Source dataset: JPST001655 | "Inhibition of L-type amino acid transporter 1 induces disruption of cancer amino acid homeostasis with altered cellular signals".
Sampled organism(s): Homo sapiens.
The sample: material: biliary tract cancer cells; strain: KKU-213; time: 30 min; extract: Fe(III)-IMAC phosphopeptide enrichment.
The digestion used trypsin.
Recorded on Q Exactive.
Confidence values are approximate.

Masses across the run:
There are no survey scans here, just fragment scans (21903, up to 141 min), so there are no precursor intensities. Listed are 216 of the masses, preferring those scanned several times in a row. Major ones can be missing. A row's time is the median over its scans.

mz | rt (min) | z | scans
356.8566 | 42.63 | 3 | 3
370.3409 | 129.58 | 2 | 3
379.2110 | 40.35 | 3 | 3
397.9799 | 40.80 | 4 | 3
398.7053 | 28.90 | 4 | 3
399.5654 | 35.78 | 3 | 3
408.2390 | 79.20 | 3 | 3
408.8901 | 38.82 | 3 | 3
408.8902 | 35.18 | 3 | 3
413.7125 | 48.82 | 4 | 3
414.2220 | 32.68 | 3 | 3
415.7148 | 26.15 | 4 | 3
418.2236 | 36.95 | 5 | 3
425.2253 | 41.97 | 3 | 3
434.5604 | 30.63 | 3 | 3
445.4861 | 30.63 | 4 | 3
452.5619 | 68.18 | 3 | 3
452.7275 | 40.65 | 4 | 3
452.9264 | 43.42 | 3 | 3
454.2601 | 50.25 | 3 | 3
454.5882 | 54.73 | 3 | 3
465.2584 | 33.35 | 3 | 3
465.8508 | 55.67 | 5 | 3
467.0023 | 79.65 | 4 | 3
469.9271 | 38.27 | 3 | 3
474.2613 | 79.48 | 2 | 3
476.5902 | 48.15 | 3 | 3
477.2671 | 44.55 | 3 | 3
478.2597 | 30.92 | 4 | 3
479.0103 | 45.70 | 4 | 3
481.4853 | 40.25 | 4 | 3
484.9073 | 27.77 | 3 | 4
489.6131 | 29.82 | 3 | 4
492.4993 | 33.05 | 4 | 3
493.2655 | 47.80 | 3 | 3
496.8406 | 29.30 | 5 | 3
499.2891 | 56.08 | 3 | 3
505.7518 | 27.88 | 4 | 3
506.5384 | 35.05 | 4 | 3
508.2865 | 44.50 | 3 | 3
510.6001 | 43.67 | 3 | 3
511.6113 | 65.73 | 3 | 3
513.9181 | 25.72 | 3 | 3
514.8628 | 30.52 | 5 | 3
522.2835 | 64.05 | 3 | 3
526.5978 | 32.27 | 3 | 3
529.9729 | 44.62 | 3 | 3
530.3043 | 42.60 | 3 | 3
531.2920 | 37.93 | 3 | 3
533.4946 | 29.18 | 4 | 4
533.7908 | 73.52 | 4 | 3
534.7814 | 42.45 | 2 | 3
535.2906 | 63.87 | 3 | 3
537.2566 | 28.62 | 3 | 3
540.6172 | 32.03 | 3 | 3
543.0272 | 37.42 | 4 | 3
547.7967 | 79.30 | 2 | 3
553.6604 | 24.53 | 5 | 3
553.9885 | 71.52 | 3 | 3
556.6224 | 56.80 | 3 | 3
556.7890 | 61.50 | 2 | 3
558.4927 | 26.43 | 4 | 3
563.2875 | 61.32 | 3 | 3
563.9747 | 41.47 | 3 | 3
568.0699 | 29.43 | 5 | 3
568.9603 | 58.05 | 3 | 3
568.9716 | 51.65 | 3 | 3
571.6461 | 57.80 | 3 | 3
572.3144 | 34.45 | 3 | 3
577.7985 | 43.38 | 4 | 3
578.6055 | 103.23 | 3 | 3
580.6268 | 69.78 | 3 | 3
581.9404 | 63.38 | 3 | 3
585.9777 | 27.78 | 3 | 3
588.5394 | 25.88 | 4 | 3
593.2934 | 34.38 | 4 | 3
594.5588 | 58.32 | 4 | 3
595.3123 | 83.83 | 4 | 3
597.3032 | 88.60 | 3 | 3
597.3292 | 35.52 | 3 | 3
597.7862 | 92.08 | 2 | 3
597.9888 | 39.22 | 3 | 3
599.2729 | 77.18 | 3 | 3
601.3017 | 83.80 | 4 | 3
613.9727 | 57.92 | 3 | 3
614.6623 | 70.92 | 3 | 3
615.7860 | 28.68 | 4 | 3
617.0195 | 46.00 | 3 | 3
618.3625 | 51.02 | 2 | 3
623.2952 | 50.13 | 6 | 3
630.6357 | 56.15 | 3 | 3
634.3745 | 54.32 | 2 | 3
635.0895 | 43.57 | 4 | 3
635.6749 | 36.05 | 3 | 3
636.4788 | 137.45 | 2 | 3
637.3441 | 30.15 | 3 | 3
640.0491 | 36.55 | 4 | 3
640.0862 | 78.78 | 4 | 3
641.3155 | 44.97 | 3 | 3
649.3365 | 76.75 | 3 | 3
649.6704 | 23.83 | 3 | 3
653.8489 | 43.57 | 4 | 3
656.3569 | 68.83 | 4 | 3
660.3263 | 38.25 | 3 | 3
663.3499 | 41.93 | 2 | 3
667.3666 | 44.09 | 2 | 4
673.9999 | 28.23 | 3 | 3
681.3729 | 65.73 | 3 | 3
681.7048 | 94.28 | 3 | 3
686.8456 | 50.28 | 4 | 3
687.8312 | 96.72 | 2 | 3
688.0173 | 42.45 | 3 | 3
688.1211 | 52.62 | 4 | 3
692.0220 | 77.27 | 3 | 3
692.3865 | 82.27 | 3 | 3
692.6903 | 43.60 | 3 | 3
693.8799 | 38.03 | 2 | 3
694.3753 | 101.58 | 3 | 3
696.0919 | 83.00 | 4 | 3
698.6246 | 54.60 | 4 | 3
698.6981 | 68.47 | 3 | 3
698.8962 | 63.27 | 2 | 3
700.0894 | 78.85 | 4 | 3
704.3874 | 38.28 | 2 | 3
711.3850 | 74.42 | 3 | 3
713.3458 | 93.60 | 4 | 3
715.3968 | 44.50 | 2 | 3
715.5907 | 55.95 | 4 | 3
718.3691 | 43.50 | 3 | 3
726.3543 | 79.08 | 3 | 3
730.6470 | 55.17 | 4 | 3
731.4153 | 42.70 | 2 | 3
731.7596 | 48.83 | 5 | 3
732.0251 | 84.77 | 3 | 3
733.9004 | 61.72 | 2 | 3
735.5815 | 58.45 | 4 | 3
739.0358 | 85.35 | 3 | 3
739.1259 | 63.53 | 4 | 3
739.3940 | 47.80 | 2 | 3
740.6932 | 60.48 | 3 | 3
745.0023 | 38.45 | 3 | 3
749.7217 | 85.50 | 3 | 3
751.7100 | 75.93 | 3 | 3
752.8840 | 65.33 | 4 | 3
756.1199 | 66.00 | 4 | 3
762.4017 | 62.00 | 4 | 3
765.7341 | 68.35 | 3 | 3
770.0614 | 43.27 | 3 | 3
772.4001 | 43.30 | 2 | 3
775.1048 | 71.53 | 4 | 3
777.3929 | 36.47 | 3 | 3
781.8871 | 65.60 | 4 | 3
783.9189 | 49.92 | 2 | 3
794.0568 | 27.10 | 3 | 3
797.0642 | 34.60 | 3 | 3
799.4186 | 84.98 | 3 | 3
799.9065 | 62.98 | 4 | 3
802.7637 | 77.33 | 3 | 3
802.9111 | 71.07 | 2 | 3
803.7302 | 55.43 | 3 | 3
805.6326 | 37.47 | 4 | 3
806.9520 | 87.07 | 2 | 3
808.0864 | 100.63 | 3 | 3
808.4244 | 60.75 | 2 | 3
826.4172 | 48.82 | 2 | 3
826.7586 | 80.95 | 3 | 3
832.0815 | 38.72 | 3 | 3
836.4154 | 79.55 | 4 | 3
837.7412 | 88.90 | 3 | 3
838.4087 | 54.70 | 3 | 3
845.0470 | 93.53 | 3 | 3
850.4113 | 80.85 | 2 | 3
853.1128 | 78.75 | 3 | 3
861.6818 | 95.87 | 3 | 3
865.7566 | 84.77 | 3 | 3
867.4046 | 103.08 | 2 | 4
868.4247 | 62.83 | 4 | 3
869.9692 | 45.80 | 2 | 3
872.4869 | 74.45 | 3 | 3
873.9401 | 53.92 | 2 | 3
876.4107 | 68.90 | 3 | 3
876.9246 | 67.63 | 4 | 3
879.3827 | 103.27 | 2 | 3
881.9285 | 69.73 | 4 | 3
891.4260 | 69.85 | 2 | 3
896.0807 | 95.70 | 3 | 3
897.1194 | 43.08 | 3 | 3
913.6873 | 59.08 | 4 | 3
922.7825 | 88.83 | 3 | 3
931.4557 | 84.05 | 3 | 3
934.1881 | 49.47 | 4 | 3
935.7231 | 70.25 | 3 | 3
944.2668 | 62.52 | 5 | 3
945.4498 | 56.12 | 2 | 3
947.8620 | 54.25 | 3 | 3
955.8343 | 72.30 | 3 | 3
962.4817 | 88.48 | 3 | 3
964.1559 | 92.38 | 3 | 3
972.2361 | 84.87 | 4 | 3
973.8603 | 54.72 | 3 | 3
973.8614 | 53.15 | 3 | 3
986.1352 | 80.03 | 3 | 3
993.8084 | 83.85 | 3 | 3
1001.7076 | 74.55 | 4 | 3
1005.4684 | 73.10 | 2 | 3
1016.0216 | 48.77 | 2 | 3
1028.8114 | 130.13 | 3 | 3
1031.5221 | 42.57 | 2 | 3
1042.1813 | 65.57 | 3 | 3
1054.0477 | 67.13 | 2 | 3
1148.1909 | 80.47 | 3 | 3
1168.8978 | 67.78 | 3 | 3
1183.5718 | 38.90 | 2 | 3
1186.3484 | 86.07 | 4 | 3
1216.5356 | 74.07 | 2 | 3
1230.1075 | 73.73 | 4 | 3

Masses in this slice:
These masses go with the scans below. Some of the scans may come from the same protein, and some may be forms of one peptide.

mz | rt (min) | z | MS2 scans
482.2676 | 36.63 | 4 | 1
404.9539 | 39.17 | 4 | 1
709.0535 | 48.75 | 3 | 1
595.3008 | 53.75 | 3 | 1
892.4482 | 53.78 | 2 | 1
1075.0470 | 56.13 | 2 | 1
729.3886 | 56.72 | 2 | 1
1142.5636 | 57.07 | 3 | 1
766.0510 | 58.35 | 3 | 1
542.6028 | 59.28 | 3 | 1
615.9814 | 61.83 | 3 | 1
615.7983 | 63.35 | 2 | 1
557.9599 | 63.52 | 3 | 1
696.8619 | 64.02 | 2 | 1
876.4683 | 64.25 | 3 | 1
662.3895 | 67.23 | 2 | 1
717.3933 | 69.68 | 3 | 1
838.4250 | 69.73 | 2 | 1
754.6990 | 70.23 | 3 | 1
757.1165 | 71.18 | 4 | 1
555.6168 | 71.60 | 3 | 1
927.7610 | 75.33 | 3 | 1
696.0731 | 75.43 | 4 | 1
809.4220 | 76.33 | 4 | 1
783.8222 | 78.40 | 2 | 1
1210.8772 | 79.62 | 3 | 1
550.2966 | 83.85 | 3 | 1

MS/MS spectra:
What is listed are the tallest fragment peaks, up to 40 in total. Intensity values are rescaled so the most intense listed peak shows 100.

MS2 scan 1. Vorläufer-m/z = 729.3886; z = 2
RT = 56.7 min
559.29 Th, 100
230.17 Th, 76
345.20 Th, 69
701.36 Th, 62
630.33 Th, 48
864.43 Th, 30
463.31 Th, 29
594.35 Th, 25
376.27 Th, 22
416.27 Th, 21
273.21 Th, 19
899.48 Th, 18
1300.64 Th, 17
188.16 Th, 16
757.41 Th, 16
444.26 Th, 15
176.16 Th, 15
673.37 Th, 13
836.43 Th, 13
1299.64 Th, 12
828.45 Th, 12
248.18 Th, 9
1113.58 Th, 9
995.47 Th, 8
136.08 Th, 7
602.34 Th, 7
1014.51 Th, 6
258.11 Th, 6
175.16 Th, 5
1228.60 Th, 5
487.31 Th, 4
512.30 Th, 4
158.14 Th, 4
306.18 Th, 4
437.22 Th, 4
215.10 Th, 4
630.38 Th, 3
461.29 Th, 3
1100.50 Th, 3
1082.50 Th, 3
Identified fragments: y1 = 376.27; y2 = 463.31; y3 = 594.35; y4 = 757.41; y5 = 828.45; y6 = 899.48; y7 = 1014.51; y8 = 1113.58; b1 = 345.20; b2 = 444.26; b3 = 559.29; b4 = 630.33; b5 = 701.36; b6 = 864.43; b7 = 995.47; b8 = 1082.50; a2 = 416.27; a4 = 602.34; a5 = 673.37; a6 = 836.43; internal VD = 215.10; internal DAA = 258.11; imm. Y = 136.08; whole tag = 230.17
Likeliest peptide: [+229.1629]-DVDAAYMSK[+229.1629]
Probability correct: 99%
Protein: Keratin, type II cytoskeletal 7 (KRT7, P08729) (or a close relative)

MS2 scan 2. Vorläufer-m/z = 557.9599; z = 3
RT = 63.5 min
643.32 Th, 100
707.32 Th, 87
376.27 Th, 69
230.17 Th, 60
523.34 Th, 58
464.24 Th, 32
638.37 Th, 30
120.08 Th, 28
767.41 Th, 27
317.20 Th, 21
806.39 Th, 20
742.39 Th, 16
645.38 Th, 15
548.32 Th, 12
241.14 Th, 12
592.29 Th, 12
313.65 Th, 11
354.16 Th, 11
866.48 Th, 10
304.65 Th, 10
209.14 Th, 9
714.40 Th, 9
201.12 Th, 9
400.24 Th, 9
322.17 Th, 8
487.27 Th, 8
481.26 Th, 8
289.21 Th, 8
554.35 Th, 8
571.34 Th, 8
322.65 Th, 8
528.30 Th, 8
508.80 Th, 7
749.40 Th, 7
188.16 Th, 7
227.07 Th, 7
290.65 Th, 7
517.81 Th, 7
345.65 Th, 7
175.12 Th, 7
Identified fragments: y1 = 376.27; y2 = 523.34; y3 = 638.37; y4 = 767.41; y5 = 866.48; b1 = 317.20; b2 = 464.24; b3 = 592.29; b4 = 707.32; b5 = 806.39; y4-18 = 749.40; b2-64 = 400.24; b3-64 = 528.30; b4-64 = 643.32; b5-64 = 742.39; a1 = 289.21; imm. F = 120.08; whole tag = 230.17
Likeliest peptide: [+229.1629]-SM[+15.9949]QDVVEDFK[+229.1629]
Probability correct: 99%
Protein: Keratin, type II cytoskeletal 7 (KRT7, P08729) (or a close relative)

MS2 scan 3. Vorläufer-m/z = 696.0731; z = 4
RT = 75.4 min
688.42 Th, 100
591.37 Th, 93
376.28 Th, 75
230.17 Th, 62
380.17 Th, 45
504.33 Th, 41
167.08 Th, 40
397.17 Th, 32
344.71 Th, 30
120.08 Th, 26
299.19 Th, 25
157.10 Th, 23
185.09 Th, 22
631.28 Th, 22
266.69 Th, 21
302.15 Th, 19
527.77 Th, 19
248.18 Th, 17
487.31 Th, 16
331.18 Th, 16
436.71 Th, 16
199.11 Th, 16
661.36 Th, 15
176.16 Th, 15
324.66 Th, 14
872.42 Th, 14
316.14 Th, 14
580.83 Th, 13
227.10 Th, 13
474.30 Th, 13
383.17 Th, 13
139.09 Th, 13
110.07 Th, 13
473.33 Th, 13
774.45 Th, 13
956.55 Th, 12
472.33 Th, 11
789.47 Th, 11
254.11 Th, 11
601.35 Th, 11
Identified fragments: y1 = 376.28; y2 = 504.33; y3 = 591.37; y4 = 688.42; y4(2+) = 344.71; y5 = 789.47; b1 = 397.17; b3 = 631.28; b3(2+) = 316.14; b4(2+) = 380.17; b5 = 872.42; b5(2+) = 436.71; y2-17 = 487.31; b4-98 = 661.36; b4-98(2+) = 331.18; b5-98 = 774.45; b7-98(2+) = 527.77; internal PS-28 = 157.10; internal PS-18 = 167.08; internal PS = 185.09; internal TP = 199.11; imm. H = 110.07; imm. F = 120.08; whole tag = 230.17
Likeliest peptide: [+229.1629]-S[+79.9663]PHQLLS[+79.9663]PSSFS[+79.9663]PSATPSQK[+229.1629]
Probability correct: 55%
Other candidates: [+229.1629]-S[+79.9663]PHQLLS[+79.9663]PSS[+79.9663]FSPSATPSQK[+229.1629] - 15%; [+229.1629]-S[+79.9663]PHQLLS[+79.9663]PSSFSPS[+79.9663]ATPSQK[+229.1629] - 10%; [+229.1629]-S[+79.9663]PHQLLS[+79.9663]PS[+79.9663]SFSPSATPSQK[+229.1629] - 10%
Same sequence; the site is what is uncertain.
Protein: DNA polymerase alpha subunit B (POLA2, Q14181)

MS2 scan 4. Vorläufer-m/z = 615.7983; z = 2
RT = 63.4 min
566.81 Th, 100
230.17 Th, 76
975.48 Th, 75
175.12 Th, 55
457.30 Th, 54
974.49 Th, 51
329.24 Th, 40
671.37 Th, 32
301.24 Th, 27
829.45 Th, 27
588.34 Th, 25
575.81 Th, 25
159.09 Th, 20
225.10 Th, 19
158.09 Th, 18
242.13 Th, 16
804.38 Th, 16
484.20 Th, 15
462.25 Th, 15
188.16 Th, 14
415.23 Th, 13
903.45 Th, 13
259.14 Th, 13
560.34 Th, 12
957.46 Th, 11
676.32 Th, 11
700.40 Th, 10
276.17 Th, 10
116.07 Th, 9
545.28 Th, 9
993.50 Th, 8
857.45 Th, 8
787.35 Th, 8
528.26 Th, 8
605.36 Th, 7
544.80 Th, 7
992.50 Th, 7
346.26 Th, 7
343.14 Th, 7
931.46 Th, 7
Identified fragments: y1 = 175.12; y2 = 276.17; y3 = 462.25; b1 = 329.24; b2 = 457.30; b3 = 588.34; y1-17 = 158.09; y2-17 = 259.14; y4-98 = 545.28; y5-98 = 676.32; y6-98 = 804.38; b4-98 = 671.37; b5-98 = 857.45; a1 = 301.24; a3 = 560.34; precursor-98(2+) = 566.81; imm. W = 159.09; whole tag = 230.17
Likeliest peptide: [+229.1629]-VQMT[+79.9663]WTR
Probability correct: 99%
Protein: Solute carrier family 12 member 7 (SLC12A7, Q9Y666)

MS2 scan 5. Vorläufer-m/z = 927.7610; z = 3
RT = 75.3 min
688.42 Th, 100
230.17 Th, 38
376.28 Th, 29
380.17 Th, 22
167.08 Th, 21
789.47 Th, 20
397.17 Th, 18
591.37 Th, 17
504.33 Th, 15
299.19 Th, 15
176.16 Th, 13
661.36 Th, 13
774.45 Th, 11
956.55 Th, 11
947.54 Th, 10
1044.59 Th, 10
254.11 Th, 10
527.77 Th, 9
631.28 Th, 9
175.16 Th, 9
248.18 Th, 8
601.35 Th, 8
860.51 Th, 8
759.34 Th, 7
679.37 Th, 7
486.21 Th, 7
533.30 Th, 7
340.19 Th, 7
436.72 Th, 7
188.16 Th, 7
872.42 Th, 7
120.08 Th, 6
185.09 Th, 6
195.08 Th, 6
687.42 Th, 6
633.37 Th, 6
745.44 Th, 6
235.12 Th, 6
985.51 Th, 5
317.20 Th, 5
Identified fragments: y1 = 376.28; y2 = 504.33; y3 = 591.37; y4 = 688.42; y5 = 789.47; y6 = 860.51; y7 = 947.54; y8 = 1044.59; b1 = 397.17; b3 = 631.28; b4 = 759.34; b4(2+) = 380.17; b5 = 872.42; b5(2+) = 436.72; b6 = 985.51; b3-98 = 533.30; b4-98 = 661.36; b5-98 = 774.45; b7-98(2+) = 527.77; internal PS-18 = 167.08; internal PS = 185.09; internal PH = 235.12; imm. F = 120.08; whole tag = 230.17
Likeliest peptide: [+229.1629]-S[+79.9663]PHQLLS[+79.9663]PSSFS[+79.9663]PSATPSQK[+229.1629]
Probability correct: 60%
Other candidates: [+229.1629]-S[+79.9663]PHQLLS[+79.9663]PSS[+79.9663]FSPSATPSQK[+229.1629] - 20%; [+229.1629]-S[+79.9663]PHQLLS[+79.9663]PS[+79.9663]SFSPSATPSQK[+229.1629] - 15%
Same sequence; the site is what is uncertain.
Protein: DNA polymerase alpha subunit B (POLA2, Q14181)

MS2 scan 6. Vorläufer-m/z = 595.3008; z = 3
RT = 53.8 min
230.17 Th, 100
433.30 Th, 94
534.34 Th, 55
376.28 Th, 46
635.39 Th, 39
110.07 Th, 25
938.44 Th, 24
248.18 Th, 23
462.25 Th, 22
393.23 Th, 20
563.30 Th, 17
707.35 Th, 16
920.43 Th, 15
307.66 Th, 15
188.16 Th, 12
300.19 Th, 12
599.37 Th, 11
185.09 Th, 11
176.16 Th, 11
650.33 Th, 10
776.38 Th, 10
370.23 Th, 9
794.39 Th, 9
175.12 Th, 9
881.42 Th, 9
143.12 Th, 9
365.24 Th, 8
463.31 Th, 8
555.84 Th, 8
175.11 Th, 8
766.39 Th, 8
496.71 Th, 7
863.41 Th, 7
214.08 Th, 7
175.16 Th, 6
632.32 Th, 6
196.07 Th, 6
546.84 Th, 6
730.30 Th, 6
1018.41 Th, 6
Identified fragments: y1 = 376.28; y2 = 433.30; y3 = 534.34; y4 = 635.39; b1 = 393.23; b2-98 = 462.25; b3-98 = 563.30; b4-98 = 650.33; b4-18 = 730.30; b5-98 = 707.35; b6-98 = 794.39; b7-98 = 881.42; b8-98 = 938.44; b8-18 = 1018.41; a1 = 365.24; whole tag = 230.17
Likeliest peptide: [+229.1629]-YS[+79.9663]TSGSSGLTTGK[+229.1629]
Probability correct: 85%
Other candidates: [+229.1629]-YST[+79.9663]SGSSGLTTGK[+229.1629] - 10%; [+229.1629]-YSTS[+79.9663]GSSGLTTGK[+229.1629] - 5%
Same sequence; the site is what is uncertain.
Protein: MICOS complex subunit MIC60 (IMMT, Q16891)

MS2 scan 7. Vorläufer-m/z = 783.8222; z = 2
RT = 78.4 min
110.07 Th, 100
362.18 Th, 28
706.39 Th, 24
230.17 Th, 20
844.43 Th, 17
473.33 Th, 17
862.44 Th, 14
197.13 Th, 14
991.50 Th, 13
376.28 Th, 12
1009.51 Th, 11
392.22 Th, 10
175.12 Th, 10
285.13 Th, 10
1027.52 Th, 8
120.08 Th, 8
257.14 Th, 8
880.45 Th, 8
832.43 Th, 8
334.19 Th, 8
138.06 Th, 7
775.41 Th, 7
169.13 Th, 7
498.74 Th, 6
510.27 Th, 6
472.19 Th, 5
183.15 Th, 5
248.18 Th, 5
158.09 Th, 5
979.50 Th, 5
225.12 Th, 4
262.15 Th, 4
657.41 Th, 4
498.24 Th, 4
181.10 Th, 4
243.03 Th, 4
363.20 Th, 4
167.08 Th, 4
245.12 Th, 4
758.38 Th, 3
Identified fragments: y1 = 175.12; y2 = 262.15; y3 = 363.20; y4 = 510.27; y6 = 706.39; y1-17 = 158.09; y2-17 = 245.12; y7-98 = 775.41; y8-98 = 862.44; y9-98 = 1009.51; b2-98 = 225.12; b3-98 = 362.18; internal PV-28 = 169.13; internal PV = 197.13; internal HF-28 = 257.14; internal HF = 285.13; imm. H = 110.07; imm. F = 120.08
Likeliest peptide: [+42.0106]-S[+79.9663]IHFSS[+79.9663]PVFTSR
Probability correct: 95%
Protein: Keratin, type II cytoskeletal 7 (KRT7, P08729) (or a close relative)

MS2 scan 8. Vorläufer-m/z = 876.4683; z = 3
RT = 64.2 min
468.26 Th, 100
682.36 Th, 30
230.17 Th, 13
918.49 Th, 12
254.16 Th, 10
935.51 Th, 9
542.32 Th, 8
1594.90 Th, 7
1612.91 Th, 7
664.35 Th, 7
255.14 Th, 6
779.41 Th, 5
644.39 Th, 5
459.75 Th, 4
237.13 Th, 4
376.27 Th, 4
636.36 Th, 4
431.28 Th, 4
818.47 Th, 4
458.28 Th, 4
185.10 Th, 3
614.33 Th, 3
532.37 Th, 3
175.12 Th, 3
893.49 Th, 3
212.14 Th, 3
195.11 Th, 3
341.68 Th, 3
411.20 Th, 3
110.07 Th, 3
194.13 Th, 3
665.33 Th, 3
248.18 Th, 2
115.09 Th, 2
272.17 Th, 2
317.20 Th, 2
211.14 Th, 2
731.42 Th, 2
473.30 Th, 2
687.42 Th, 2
Identified fragments: y1 = 175.12; y2 = 272.17; y6 = 682.36; y6(2+) = 341.68; y8 = 935.51; y8(2+) = 468.26; b1 = 317.20; b2 = 473.30; y2-18 = 254.16; y2-17 = 255.14; y6-17 = 665.33; y8-17 = 918.49; y8-17(2+) = 459.75; b3-98 = 542.32; b13-98 = 1594.90; internal PL = 211.14; internal PQGQ = 411.20; internal PRPQGQ = 664.35; whole tag = 230.17
Likeliest peptide: [+229.1629]-SRS[+79.9663]PLLVTVVESDPRPQGQPR
Probability correct: 85%
Protein: Protein TASOR 2 (TASOR2, Q5VWN6)

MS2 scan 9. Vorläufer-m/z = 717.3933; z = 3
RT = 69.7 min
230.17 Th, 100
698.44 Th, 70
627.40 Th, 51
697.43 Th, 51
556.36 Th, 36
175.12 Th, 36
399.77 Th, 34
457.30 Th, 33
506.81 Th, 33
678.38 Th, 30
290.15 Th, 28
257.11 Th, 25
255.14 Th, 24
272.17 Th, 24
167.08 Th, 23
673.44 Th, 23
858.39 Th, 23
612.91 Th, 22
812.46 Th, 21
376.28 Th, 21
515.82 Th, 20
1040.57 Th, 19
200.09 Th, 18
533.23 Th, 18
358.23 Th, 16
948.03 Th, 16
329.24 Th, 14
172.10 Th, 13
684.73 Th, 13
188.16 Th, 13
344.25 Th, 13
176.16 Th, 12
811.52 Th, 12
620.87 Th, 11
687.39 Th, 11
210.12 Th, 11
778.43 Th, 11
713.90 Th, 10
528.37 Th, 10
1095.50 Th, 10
Identified fragments: y1 = 175.12; y2 = 272.17; y6 = 697.43; y7 = 812.46; y9 = 1040.57; b1 = 358.23; y2-17 = 255.14; b3-98(2+) = 399.77; b5-98(2+) = 506.81; b7-98(2+) = 620.87; b8-98(2+) = 678.38; b9-98(2+) = 713.90; precursor-98(3+) = 684.73; whole tag = 230.17
Likeliest peptide: [+229.1629]-QK[+229.1629]T[+79.9663]VDIDDAQILPR
Probability correct: 99%
Protein: Ral GTPase-activating protein subunit alpha-1 (RALGAPA1, Q6GYQ0)

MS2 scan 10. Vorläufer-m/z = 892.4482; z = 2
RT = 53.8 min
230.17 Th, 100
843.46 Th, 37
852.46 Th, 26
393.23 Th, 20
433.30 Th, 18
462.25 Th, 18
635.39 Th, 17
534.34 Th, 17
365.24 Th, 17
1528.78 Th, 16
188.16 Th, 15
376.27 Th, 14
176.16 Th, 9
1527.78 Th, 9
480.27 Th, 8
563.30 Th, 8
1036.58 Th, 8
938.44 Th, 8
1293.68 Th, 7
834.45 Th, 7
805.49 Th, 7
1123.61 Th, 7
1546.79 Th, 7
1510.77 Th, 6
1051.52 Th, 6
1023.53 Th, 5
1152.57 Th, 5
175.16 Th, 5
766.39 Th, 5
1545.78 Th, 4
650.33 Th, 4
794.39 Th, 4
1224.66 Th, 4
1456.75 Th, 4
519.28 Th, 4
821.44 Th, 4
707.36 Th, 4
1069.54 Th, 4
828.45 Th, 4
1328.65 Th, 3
The same neutral mass as scan 6, in a different charge state and at about the same time. The peaks in common include scan 6's b1, y1, y2, y3 and y4.
Identified fragments: y1 = 376.27; y2 = 433.30; y3 = 534.34; y4 = 635.39; y6 = 805.49; y9 = 1036.58; y10 = 1123.61; y11 = 1224.66; b1 = 393.23; y12-98 = 1293.68; b2-98 = 462.25; b3-98 = 563.30; b4-98 = 650.33; b5-98 = 707.36; b6-98 = 794.39; b8-98 = 938.44; b9-98 = 1051.52; b10-98 = 1152.57; a1 = 365.24; precursor-98(2+) = 843.46; whole tag = 230.17
Likeliest peptide: [+229.1629]-YS[+79.9663]TSGSSGLTTGK[+229.1629]
Probability correct: 65%
Other candidates: [+229.1629]-YST[+79.9663]SGSSGLTTGK[+229.1629] - 30%
Same sequence; the site is what is uncertain.
Protein: MICOS complex subunit MIC60 (IMMT, Q16891)

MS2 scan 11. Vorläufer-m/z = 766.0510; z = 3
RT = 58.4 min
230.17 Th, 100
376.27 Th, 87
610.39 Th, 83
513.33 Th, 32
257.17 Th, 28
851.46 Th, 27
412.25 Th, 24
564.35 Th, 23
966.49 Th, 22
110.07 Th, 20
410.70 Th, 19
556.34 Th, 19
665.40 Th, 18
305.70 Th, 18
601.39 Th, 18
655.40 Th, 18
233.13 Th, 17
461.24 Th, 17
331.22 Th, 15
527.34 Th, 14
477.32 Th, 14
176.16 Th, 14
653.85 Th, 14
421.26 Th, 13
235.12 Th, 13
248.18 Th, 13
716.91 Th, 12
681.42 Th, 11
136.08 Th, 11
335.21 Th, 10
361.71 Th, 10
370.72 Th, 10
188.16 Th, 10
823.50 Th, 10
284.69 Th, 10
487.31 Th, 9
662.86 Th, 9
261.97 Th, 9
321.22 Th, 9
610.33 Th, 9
Identified fragments: y1 = 376.27; y2 = 513.33; y2(2+) = 257.17; y3 = 610.39; y3(2+) = 305.70; y4 = 681.42; b1 = 331.22; b3-98 = 556.34; b5-98(2+) = 410.70; internal PH = 235.12; imm. H = 110.07; whole tag = 230.17
Likeliest peptide: [+229.1629]-TRS[+79.9663]PS[+79.9663]PTLGESLAPHK[+229.1629]
Probability correct: 65%
Other candidates: [+229.1629]-TRS[+79.9663]PSPTLGES[+79.9663]LAPHK[+229.1629] - 10%; [+229.1629]-TRS[+79.9663]PSPT[+79.9663]LGESLAPHK[+229.1629] - 10%
Same sequence; the site is what is uncertain.
Protein: Pleckstrin homology-like domain family B member 1 (PHLDB1, Q86UU1)

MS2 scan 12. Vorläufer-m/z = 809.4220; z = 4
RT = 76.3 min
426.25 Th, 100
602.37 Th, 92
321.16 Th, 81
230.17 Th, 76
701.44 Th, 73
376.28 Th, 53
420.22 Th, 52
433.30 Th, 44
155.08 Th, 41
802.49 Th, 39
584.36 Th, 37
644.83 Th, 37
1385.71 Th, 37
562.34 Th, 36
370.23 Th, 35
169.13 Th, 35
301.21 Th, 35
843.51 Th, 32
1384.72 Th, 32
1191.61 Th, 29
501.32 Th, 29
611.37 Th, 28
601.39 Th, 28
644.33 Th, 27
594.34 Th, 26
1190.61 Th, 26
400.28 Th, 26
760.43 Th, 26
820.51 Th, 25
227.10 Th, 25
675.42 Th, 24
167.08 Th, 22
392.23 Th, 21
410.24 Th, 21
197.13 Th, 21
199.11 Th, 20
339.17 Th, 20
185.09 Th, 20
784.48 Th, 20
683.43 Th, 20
Identified fragments: y4 = 426.25; b1 = 301.21; b2 = 400.28; b3 = 501.32; b4 = 602.37; b5 = 701.44; b6 = 802.49; y6-98 = 594.34; y11-98 = 1190.61; y12-98(2+) = 644.33; y13-98 = 1384.72; b4-18 = 584.36; b5-18 = 683.43; b6-18 = 784.48; internal PGPS = 339.17; whole tag = 230.17; y12-98(2+)+i = 644.83; y11-98+i = 1191.61; y13-98+i = 1385.71
Likeliest peptide: [+229.1629]-AVTTVTQSTPVPGPSVPPPEELQVS[+79.9663]PGPR picked at isotope +1
Probability correct: 90%
Protein: Host cell factor 1 (HCFC1, P51610)

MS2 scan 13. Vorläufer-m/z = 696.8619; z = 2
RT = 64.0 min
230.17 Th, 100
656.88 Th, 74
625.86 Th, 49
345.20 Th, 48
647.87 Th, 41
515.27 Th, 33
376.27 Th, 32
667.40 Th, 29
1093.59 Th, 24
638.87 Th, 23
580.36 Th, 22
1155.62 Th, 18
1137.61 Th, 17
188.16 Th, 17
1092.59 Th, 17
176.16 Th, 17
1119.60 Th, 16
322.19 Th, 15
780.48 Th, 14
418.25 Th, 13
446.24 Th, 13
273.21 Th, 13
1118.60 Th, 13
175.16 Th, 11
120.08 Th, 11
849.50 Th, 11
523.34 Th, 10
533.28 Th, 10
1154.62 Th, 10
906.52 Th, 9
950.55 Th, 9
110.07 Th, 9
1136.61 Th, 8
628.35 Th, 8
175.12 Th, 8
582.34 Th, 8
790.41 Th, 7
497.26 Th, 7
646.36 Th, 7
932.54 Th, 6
Identified fragments: y1 = 376.27; y2 = 523.34; y3 = 580.36; y4 = 667.40; y5 = 780.48; b1 = 345.20; b2 = 446.24; y6-98 = 849.50; y7-98 = 950.55; b3-98 = 515.27; b4-98 = 628.35; a2 = 418.25; precursor-98(2+) = 647.87; imm. F = 120.08; whole tag = 230.17
Likeliest peptide: [+229.1629]-DTS[+79.9663]LSGFK[+229.1629]
Probability correct: 75%
Other candidates: [+229.1629]-DTSLS[+79.9663]GFK[+229.1629] - 20%
Same sequence; the site is what is uncertain.
Protein: Solute carrier family 12 member 7 (SLC12A7, Q9Y666)

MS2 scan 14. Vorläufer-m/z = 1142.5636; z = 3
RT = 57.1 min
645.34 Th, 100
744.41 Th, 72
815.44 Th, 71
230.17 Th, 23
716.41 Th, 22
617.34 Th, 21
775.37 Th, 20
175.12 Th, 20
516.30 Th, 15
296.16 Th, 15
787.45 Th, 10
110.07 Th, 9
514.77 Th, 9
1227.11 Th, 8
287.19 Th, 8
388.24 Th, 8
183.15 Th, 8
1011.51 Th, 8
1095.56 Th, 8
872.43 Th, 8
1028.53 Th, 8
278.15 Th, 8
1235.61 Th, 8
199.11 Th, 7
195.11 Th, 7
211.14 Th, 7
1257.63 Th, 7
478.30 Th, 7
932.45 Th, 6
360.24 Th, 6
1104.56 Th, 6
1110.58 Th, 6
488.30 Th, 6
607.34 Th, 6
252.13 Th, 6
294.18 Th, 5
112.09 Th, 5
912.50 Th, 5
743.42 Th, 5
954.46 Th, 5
Identified fragments: y1 = 175.12; y7 = 775.37; y9 = 1028.53; y9(2+) = 514.77; b1 = 287.19; b2 = 388.24; b3 = 516.30; b4 = 645.34; b5 = 744.41; b6 = 815.44; b7 = 912.50; y9-17 = 1011.51; a2 = 360.24; a3 = 488.30; a4 = 617.34; a5 = 716.41; a6 = 787.45; internal PL-28 = 183.15; internal PP = 195.11; internal PT = 199.11; internal PL = 211.14; internal PPT-18 = 278.15; internal PPT = 296.16; internal PPTPLT = 607.34; imm. H = 110.07; imm. R-17 = 112.09; whole tag = 230.17
Likeliest peptide: [+229.1629]-GTQEVAPPTPLTPTSHTANTS[+79.9663]PRPVSGMER
Probability correct: 45%
Other candidates: [+229.1629]-GTQEVAPPT[+79.9663]PLTPTSHTANTSPRPVSGMER - 20%; [+229.1629]-GTQEVAPPTPLT[+79.9663]PTSHTANTSPRPVSGMER - 10%
Same sequence; the site is what is uncertain.
Protein: Casein kinase I isoform delta (CSNK1D, P48730), if the peptide is right

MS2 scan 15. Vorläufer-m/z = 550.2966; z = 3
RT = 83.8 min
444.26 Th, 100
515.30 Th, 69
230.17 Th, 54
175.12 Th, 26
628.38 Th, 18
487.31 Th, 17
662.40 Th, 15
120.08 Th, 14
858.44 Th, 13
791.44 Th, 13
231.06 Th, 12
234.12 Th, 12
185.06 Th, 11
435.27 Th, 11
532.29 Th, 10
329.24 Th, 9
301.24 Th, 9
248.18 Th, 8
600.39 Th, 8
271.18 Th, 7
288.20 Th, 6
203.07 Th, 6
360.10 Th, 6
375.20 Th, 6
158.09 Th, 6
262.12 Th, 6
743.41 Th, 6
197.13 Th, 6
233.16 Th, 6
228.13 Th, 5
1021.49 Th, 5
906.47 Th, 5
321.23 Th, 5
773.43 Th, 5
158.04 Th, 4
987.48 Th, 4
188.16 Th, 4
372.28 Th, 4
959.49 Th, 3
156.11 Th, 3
Identified fragments: y1 = 175.12; y2 = 288.20; y3 = 435.27; y5 = 662.40; y6 = 791.44; y7 = 906.47; y8 = 1021.49; b1 = 329.24; b2 = 444.26; b3 = 515.30; b4 = 628.38; b5 = 743.41; b6 = 858.44; b7 = 987.48; y1-17 = 158.09; y2-17 = 271.18; y4-17 = 532.29; y6-18 = 773.43; a1 = 301.24; a3 = 487.31; a4 = 600.39; a7 = 959.49; internal N[+0.9840]D-28 = 203.07; internal IN = 228.13; internal N[+0.9840]D = 231.06; internal NF-28 = 234.12; internal NF = 262.12; internal N[+0.9840]DE = 360.10; internal INF = 375.20; imm. F = 120.08; whole tag = 230.17
Likeliest peptide: [+229.1629]-VDALN[+0.9840]DEINFLR
Probability correct: 99%
Protein: Keratin, type II cytoskeletal 7 (KRT7, P08729) (or a close relative)

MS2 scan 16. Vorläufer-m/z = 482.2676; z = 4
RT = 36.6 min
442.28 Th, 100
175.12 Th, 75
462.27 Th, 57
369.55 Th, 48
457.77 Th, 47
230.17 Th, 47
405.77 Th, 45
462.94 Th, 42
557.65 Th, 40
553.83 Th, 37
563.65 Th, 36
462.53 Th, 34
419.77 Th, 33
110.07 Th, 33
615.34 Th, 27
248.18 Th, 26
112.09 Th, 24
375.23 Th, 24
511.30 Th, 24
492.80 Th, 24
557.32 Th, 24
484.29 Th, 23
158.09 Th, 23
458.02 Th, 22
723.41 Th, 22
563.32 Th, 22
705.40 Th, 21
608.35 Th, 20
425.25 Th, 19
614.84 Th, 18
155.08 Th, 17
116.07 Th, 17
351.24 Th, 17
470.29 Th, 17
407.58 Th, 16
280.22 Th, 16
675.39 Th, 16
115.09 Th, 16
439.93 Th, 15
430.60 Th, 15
Identified fragments: y1 = 175.12; y4 = 442.28; b3(2+) = 351.24; b4(2+) = 419.77; b5(2+) = 484.29; b6(3+) = 375.23; b7(3+) = 407.58; b8(3+) = 439.93; y1-17 = 158.09; y4-17 = 425.25; y5-98 = 511.30; y6-98 = 608.35; y7-98 = 705.40; b6-17(2+) = 553.83; precursor-98(4+) = 457.77; internal PG = 155.08; imm. H = 110.07; imm. R-17 = 112.09; whole tag = 230.17; precursor-98(4+)+i = 458.02
Likeliest peptide: [+229.1629]-K[+229.1629]GGHERPPS[+79.9663]PGLR
Probability correct: 99%
Protein: Pleckstrin homology-like domain family B member 1 (PHLDB1, Q86UU1)

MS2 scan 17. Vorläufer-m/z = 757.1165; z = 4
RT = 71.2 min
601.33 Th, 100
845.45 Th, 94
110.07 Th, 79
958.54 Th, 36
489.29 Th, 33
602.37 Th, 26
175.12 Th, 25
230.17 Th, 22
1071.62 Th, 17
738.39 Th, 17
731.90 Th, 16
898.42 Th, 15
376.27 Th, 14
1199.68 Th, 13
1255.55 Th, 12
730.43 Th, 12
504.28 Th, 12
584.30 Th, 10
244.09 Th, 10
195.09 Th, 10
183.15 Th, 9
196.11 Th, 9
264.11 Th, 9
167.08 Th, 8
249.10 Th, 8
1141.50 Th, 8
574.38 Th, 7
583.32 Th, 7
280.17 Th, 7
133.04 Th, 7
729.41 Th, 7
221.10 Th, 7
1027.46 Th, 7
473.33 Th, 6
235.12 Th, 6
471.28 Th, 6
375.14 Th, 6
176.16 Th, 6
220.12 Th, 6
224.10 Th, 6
Identified fragments: y1 = 175.12; y4 = 504.28; y5 = 601.33; y6 = 738.39; y7 = 898.42; y8 = 1027.46; y9 = 1141.50; y10 = 1255.55; b3 = 489.29; b4 = 602.37; b5 = 730.43; b6 = 845.45; b7 = 958.54; b8 = 1071.62; b9 = 1199.68; y5-18 = 583.32; y5-17 = 584.30; b3-18 = 471.28; b12-98(2+) = 731.90; a4 = 574.38; internal HG = 195.09; internal HP = 235.12; internal QD = 244.09; imm. H = 110.07; imm. C(cam) = 133.04; whole tag = 230.17
Likeliest peptide: [+229.1629]-TGTLQDLIQHGS[+79.9663]PINNEC[+57.0215]HPSLER
Probability correct: 99%
Protein: Protein TASOR 2 (TASOR2, Q5VWN6)

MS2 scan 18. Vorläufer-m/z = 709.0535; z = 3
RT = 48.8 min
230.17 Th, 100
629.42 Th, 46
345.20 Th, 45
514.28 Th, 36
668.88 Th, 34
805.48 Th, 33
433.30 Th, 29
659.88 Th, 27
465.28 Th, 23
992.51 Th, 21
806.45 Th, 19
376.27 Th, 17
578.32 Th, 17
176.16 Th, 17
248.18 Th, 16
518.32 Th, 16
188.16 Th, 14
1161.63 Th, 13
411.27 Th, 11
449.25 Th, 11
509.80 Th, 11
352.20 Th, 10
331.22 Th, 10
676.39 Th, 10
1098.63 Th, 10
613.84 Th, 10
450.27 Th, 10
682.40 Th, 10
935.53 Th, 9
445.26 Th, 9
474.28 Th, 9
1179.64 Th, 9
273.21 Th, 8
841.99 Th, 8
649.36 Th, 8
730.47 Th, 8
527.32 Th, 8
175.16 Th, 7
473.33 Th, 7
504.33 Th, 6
Identified fragments: y1 = 376.27; y2 = 433.30; y4 = 629.42; y5 = 730.47; y9 = 1098.63; b1 = 345.20; y13-98(2+) = 841.99; b5-98(2+) = 465.28; b7-98(2+) = 578.32; b8-98(2+) = 613.84; b9-98(2+) = 649.36; precursor-98(3+) = 676.39; whole tag = 230.17
Likeliest peptide: [+229.1629]-N[+0.9840]GT[+79.9663]K[+229.1629]SPEAATPVGK[+229.1629]
Probability correct: 80%
Protein: Protein TASOR 2 (TASOR2, Q5VWN6), if the peptide is right

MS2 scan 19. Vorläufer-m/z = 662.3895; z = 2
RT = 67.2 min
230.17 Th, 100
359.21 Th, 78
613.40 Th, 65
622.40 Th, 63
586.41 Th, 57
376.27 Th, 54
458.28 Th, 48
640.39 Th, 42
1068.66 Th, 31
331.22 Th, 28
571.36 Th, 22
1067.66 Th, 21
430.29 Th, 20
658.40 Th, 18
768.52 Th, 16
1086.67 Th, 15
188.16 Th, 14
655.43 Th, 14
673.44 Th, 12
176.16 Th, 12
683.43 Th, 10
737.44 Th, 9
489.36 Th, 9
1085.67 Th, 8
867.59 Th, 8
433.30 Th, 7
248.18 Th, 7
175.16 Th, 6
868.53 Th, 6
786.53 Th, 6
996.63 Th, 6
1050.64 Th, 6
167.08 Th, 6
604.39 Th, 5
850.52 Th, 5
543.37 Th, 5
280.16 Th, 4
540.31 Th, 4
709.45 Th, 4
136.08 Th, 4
Identified fragments: y1 = 376.27; y2 = 489.36; y3 = 586.41; b1 = 359.21; b2 = 458.28; b3 = 571.36; y4-98 = 655.43; y5-98 = 768.52; y6-98 = 867.59; b4-98 = 640.39; b5-98 = 737.44; b6-98 = 850.52; a1 = 331.22; a2 = 430.29; a3 = 543.37; precursor-98(2+) = 613.40; whole tag = 230.17
Likeliest peptide: [+229.1629]-EVLS[+79.9663]PLK[+229.1629]
Probability correct: 99%
Protein: Protein POF1B (POF1B, Q8WVV4)

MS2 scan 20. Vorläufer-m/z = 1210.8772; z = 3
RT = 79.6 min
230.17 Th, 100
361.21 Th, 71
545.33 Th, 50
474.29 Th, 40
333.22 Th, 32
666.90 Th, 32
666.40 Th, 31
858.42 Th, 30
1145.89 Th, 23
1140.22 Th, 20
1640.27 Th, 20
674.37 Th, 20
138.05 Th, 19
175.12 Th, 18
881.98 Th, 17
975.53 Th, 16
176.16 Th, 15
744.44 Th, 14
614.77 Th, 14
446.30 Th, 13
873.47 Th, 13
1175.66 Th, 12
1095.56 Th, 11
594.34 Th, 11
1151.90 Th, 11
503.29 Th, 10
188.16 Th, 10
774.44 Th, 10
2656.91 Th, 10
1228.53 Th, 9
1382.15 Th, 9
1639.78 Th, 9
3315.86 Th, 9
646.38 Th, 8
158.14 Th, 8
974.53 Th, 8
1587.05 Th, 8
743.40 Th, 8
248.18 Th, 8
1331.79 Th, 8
Identified fragments: y1 = 175.12; y4 = 503.29; y6 = 744.44; y7 = 873.47; y8 = 974.53; y9 = 1331.79; y9(2+) = 666.40; y11(2+) = 774.44; y13(2+) = 881.98; b1 = 361.21; b2 = 474.29; b3 = 545.33; b4 = 674.37; y17-17(2+) = 1095.56; b5-98 = 743.40; b6-98 = 858.42; a1 = 333.22; a2 = 446.30; a4 = 646.38; whole tag = 230.17; y9(2+)+i = 666.90
Likeliest peptide: [+229.1629]-MLAES[+79.9663]DES[+79.9663]GDEESVSQTDK[+229.1629]TELQNTLR
Probability correct: 45%
Other candidates: [+229.1629]-MLAES[+79.9663]DESGDEES[+79.9663]VSQTDK[+229.1629]TELQNTLR - 40%; [+229.1629]-MLAES[+79.9663]DESGDEESVS[+79.9663]QTDK[+229.1629]TELQNTLR - 5%
Same sequence; the site is what is uncertain.
Protein: Oxysterol-binding protein 1 (OSBP, P22059)

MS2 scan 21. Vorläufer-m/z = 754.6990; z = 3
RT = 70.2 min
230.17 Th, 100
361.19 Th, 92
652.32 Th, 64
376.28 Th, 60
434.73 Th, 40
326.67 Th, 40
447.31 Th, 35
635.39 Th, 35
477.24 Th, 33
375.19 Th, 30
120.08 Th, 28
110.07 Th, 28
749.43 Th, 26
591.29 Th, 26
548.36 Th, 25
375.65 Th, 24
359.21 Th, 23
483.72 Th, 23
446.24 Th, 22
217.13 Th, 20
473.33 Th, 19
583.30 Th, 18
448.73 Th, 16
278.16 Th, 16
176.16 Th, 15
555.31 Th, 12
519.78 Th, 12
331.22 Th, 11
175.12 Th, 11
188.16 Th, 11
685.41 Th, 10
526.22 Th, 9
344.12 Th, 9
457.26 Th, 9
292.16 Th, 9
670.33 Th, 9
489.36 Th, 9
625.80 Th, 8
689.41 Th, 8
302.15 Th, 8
Identified fragments: y1 = 376.28; y2 = 447.31; y3 = 548.36; y4 = 635.39; y5 = 749.43; b1 = 359.21; b2 = 446.24; b3 = 583.30; b3(2+) = 292.16; b4(2+) = 375.65; b7(2+) = 526.22; b4-98 = 652.32; b4-98(2+) = 326.67; b5-98(2+) = 375.19; b6-98(2+) = 448.73; b7-98(2+) = 477.24; b9-98(2+) = 591.29; a1 = 331.22; a3 = 555.31; internal PFG = 302.15; imm. H = 110.07; imm. F = 120.08; whole tag = 230.17
Likeliest peptide: [+229.1629]-ESHS[+79.9663]PFGLDSFNSTAK[+229.1629]
Probability correct: 99%
Protein: Lysine-specific demethylase 3B (KDM3B, Q7LBC6)

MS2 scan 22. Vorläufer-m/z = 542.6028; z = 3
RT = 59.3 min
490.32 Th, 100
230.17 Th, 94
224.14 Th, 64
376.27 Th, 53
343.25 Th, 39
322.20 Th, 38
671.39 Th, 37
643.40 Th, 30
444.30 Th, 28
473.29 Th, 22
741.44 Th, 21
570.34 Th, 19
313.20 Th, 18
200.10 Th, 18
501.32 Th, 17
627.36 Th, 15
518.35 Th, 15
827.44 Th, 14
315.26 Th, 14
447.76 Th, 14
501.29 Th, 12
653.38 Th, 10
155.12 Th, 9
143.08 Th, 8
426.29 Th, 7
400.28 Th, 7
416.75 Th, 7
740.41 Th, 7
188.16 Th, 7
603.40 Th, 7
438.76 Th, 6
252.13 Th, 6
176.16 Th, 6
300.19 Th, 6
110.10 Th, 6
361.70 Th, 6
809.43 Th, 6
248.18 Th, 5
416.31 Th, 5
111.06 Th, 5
Identified fragments: y1 = 376.27; y2 = 490.32; y3 = 603.40; b1 = 343.25; b2 = 444.30; b3 = 501.32; y2-17 = 473.29; b2-18 = 426.29; b4-98 = 570.34; b5-98 = 671.39; a1 = 315.26; a2 = 416.31; whole tag = 230.17
Likeliest peptide: [+229.1629]-LTGS[+79.9663]TSS[+79.9663]LNK[+229.1629]
Probability correct: 40%
Other candidates: [+229.1629]-LTGS[+79.9663]TS[+79.9663]SLNK[+229.1629] - 25%; [+229.1629]-LTGST[+79.9663]SS[+79.9663]LNK[+229.1629] - 10%; [+229.1629]-LTGSTS[+79.9663]S[+79.9663]LNK[+229.1629] - 10%
Same sequence; the site is what is uncertain.
Protein: Exocyst complex component 1 (EXOC1, Q9NV70)

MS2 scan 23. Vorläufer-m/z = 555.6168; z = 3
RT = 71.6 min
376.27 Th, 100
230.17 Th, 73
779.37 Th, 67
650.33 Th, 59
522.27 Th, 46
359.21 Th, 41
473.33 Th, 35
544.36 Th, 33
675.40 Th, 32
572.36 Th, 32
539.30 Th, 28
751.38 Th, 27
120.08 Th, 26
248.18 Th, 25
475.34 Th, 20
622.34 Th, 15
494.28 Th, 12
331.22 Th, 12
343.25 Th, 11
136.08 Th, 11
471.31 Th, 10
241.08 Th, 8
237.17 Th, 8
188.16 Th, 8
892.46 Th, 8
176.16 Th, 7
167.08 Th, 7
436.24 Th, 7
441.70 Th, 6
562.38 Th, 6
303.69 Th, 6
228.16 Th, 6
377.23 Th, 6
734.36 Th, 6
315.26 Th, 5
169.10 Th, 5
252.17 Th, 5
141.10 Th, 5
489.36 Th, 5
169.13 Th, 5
Identified fragments: y1 = 376.27; y2 = 475.34; b1 = 359.21; b2 = 522.27; b3 = 650.33; b4 = 779.37; b5 = 892.46; y3-98 = 544.36; y4-98 = 675.40; a1 = 331.22; a2 = 494.28; a3 = 622.34; a4 = 751.38; imm. Y = 136.08; whole tag = 230.17
Likeliest peptide: [+229.1629]-EYQELMS[+79.9663]VK[+229.1629]
Probability correct: 99%
Protein: Keratin, type II cytoskeletal 7 (KRT7, P08729) (or a close relative)

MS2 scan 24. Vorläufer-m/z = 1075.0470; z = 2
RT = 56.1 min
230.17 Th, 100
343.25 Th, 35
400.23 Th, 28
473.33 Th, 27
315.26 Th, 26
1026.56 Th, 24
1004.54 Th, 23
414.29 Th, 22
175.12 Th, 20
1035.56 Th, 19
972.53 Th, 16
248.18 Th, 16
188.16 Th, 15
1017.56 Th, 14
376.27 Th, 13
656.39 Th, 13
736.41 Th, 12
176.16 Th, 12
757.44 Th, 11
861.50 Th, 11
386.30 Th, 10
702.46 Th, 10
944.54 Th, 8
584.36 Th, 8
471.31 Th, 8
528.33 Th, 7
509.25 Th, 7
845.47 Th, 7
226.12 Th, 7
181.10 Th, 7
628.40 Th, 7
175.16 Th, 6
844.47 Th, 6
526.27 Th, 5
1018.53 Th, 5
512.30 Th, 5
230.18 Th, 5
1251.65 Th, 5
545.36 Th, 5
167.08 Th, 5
Identified fragments: y1 = 175.12; y3 = 400.23; b1 = 343.25; b2 = 414.29; b3 = 471.31; b4 = 528.33; b5 = 656.39; b6 = 757.44; b7 = 844.47; b8 = 972.53; a1 = 315.26; a2 = 386.30; a5 = 628.40; a8 = 944.54; whole tag = 230.17
Likeliest peptide: [+229.1629]-LAGGQTSQPTTPLTS[+79.9663]PQR
Probability correct: 65%
Other candidates: [+229.1629]-LAGGQTSQPTT[+79.9663]PLTSPQR - 20%; [+229.1629]-LAGGQTSQPT[+79.9663]TPLTSPQR - 10%; [+229.1629]-LAGGQTSQPTTPLT[+79.9663]SPQR - 5%
Same sequence; the site is what is uncertain.
Protein: Ubiquitin conjugation factor E4 B (UBE4B, O95155)

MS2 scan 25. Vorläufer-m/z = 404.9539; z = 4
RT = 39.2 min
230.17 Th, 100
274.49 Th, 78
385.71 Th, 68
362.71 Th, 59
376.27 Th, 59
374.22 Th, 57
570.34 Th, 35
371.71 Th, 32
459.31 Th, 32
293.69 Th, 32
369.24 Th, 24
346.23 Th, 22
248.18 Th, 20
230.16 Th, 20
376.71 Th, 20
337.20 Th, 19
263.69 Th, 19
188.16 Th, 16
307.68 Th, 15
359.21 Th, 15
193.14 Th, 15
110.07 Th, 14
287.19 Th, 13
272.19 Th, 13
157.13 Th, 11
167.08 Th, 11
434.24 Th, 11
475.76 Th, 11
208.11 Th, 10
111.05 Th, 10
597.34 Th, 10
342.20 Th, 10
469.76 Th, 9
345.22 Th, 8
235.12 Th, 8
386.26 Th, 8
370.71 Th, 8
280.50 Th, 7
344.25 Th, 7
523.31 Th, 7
Identified fragments: y1 = 376.27; y2 = 523.31; b3(2+) = 307.68; y2-64 = 459.31; b3-17 = 597.34; b4-98(2+) = 342.20; b5-98(2+) = 385.71; b6-98(2+) = 434.24; whole tag = 230.17
Likeliest peptide: [+229.1629]-RPMS[+79.9663]SPEM[+15.9949]K[+229.1629]
Probability correct: 55%
Other candidates: [+229.1629]-RPMSS[+79.9663]PEM[+15.9949]K[+229.1629] - 45%
Same sequence; the site is what is uncertain.
Protein: Host cell factor 1 (HCFC1, P51610)

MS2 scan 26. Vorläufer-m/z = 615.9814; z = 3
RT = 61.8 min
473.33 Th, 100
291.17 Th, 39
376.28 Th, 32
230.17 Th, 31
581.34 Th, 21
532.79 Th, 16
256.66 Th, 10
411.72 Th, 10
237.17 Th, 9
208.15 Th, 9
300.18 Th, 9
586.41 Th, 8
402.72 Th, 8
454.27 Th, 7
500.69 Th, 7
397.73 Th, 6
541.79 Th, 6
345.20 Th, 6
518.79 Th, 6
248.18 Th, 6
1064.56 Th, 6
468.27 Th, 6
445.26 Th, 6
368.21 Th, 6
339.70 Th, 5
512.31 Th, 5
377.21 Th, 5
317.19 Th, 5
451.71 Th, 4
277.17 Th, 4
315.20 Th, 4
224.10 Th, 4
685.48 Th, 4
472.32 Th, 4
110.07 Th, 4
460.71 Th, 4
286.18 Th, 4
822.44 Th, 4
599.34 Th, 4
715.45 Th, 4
Identified fragments: y1 = 376.28; y2 = 473.33; y2(2+) = 237.17; y3 = 586.41; y4 = 715.45; b3-98 = 512.31; b3-98(2+) = 256.66; b4-98 = 599.34; b4-98(2+) = 300.18; b6-98(2+) = 377.21; b7-98(2+) = 460.71; b7-18(2+) = 500.69; whole tag = 230.17
Likeliest peptide: [+229.1629]-RGS[+79.9663]SPGS[+79.9663]LEIPK[+229.1629]
Probability correct: 75%
Other candidates: [+229.1629]-RGSS[+79.9663]PGS[+79.9663]LEIPK[+229.1629] - 20%
Same sequence; the site is what is uncertain.
Protein: Ral GTPase-activating protein subunit alpha-1 (RALGAPA1, Q6GYQ0)

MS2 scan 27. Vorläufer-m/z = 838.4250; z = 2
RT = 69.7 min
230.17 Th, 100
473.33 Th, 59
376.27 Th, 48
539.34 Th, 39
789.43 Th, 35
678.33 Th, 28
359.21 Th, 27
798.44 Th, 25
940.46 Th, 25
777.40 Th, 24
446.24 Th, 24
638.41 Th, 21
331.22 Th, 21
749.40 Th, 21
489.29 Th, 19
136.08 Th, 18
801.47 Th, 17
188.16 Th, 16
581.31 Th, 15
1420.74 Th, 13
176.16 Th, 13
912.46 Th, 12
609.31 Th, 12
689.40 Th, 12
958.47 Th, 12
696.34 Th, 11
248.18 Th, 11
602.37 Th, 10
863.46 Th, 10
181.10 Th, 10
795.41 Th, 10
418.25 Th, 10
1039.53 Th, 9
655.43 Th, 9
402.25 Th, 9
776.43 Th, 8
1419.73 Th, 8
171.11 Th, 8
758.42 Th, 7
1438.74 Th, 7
Identified fragments: y1 = 376.27; y2 = 539.34; y3 = 638.41; y4 = 801.47; b1 = 359.21; b2 = 446.24; b3 = 609.31; b4-98 = 678.33; b5-98 = 777.40; b6-98 = 940.46; b7-98 = 1039.53; a1 = 331.22; a2 = 418.25; a3 = 581.31; precursor-98(2+) = 789.43; imm. Y = 136.08; whole tag = 230.17
Likeliest peptide: [+229.1629]-ESYS[+79.9663]VYVYK[+229.1629]
Probability correct: 99%
Protein: Histone H2B type 1-D (H2BC5, P58876) (or a close relative)

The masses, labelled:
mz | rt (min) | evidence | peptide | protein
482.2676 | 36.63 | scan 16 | [+229.1629]-K[+229.1629]GGHERPPS[+79.9663]PGLR | PHLDB1
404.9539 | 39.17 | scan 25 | [+229.1629]-RPMS[+79.9663]SPEM[+15.9949]K[+229.1629] (site uncertain) | HCFC1
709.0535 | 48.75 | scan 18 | [+229.1629]-N[+0.9840]GT[+79.9663]K[+229.1629]SPEAATPVGK[+229.1629] (uncertain) | TASOR2, if the peptide is right
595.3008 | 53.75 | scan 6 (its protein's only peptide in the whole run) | [+229.1629]-YS[+79.9663]TSGSSGLTTGK[+229.1629] (site uncertain) | IMMT (rests on one peptide)
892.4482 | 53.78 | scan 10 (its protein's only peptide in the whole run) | [+229.1629]-YS[+79.9663]TSGSSGLTTGK[+229.1629] (site uncertain) | IMMT (rests on one peptide)
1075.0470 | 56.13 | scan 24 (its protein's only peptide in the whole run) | [+229.1629]-LAGGQTSQPTTPLTS[+79.9663]PQR (site uncertain) | UBE4B (rests on one peptide)
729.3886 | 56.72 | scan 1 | [+229.1629]-DVDAAYMSK[+229.1629] | KRT7 (or a close relative)
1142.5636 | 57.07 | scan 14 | [+229.1629]-GTQEVAPPTPLTPTSHTANTS[+79.9663]PRPVSGMER (only a guess) | CSNK1D, if the peptide is right
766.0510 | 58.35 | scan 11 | [+229.1629]-TRS[+79.9663]PS[+79.9663]PTLGESLAPHK[+229.1629] (site uncertain) | PHLDB1
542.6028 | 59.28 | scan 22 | [+229.1629]-LTGS[+79.9663]TSS[+79.9663]LNK[+229.1629] (site uncertain) | EXOC1
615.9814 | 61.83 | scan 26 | [+229.1629]-RGS[+79.9663]SPGS[+79.9663]LEIPK[+229.1629] (site uncertain) | RALGAPA1
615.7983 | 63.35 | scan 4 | [+229.1629]-VQMT[+79.9663]WTR | SLC12A7
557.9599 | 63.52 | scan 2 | [+229.1629]-SM[+15.9949]QDVVEDFK[+229.1629] | KRT7 (or a close relative)
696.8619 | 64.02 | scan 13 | [+229.1629]-DTS[+79.9663]LSGFK[+229.1629] (site uncertain) | SLC12A7
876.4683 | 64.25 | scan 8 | [+229.1629]-SRS[+79.9663]PLLVTVVESDPRPQGQPR | TASOR2
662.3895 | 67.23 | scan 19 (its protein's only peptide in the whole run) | [+229.1629]-EVLS[+79.9663]PLK[+229.1629] | POF1B (rests on one peptide)
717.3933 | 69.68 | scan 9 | [+229.1629]-QK[+229.1629]T[+79.9663]VDIDDAQILPR | RALGAPA1
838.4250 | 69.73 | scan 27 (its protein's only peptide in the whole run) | [+229.1629]-ESYS[+79.9663]VYVYK[+229.1629] | H2BC5 (or a close relative) (rests on one peptide)
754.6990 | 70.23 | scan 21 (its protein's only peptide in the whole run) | [+229.1629]-ESHS[+79.9663]PFGLDSFNSTAK[+229.1629] | KDM3B (rests on one peptide)
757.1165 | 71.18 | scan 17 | [+229.1629]-TGTLQDLIQHGS[+79.9663]PINNEC[+57.0215]HPSLER | TASOR2
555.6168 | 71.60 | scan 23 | [+229.1629]-EYQELMS[+79.9663]VK[+229.1629] | KRT7 (or a close relative)
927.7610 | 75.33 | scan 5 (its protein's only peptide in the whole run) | [+229.1629]-S[+79.9663]PHQLLS[+79.9663]PSSFS[+79.9663]PSATPSQK[+229.1629] (site uncertain) | POLA2 (rests on one peptide)
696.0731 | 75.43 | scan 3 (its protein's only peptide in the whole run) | [+229.1629]-S[+79.9663]PHQLLS[+79.9663]PSSFS[+79.9663]PSATPSQK[+229.1629] (site uncertain) | POLA2 (rests on one peptide)
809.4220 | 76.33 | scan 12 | [+229.1629]-AVTTVTQSTPVPGPSVPPPEELQVS[+79.9663]PGPR picked at isotope +1 | HCFC1
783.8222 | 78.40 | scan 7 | [+42.0106]-S[+79.9663]IHFSS[+79.9663]PVFTSR | KRT7 (or a close relative)
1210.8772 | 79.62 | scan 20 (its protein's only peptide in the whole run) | [+229.1629]-MLAES[+79.9663]DES[+79.9663]GDEESVSQTDK[+229.1629]TELQNTLR (site uncertain) | OSBP (rests on one peptide)
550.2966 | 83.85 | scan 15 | [+229.1629]-VDALN[+0.9840]DEINFLR | KRT7 (or a close relative)

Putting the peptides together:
- Scans 1, 2, 7, 15 and 23: 5 peptides of Keratin, type II cytoskeletal 7 (KRT7, P08729). These scans cover residues 2-13, 168-177, 200-208, 215-226 and 374-382 of its 469 residues. 1 of the peptides could also come from a close relative.
- Scans 4 and 13: 2 peptides of Solute carrier family 12 member 7 (SLC12A7, Q9Y666). These scans cover residues 977-983 and 995-1002 of its 1083 residues.
- Scans 8 and 17: 2 peptides of Protein TASOR 2 (TASOR2, Q5VWN6). These scans cover residues 1014-1037 and 2035-2055 of its 2430 residues. Scan 18 may belong here too.
- Scans 9 and 26: 2 peptides of Ral GTPase-activating protein subunit alpha-1 (RALGAPA1, Q6GYQ0). These scans cover residues 752-765 and 858-869 of its 2036 residues.
- Scans 11 and 16: 2 peptides of Pleckstrin homology-like domain family B member 1 (PHLDB1, Q86UU1). These scans cover residues 316-328 and 516-531 of its 1377 residues.
- Scans 12 and 25: 2 peptides of Host cell factor 1 (HCFC1, P51610). These scans cover residues 1483-1511 and 2016-2024 of its 2035 residues.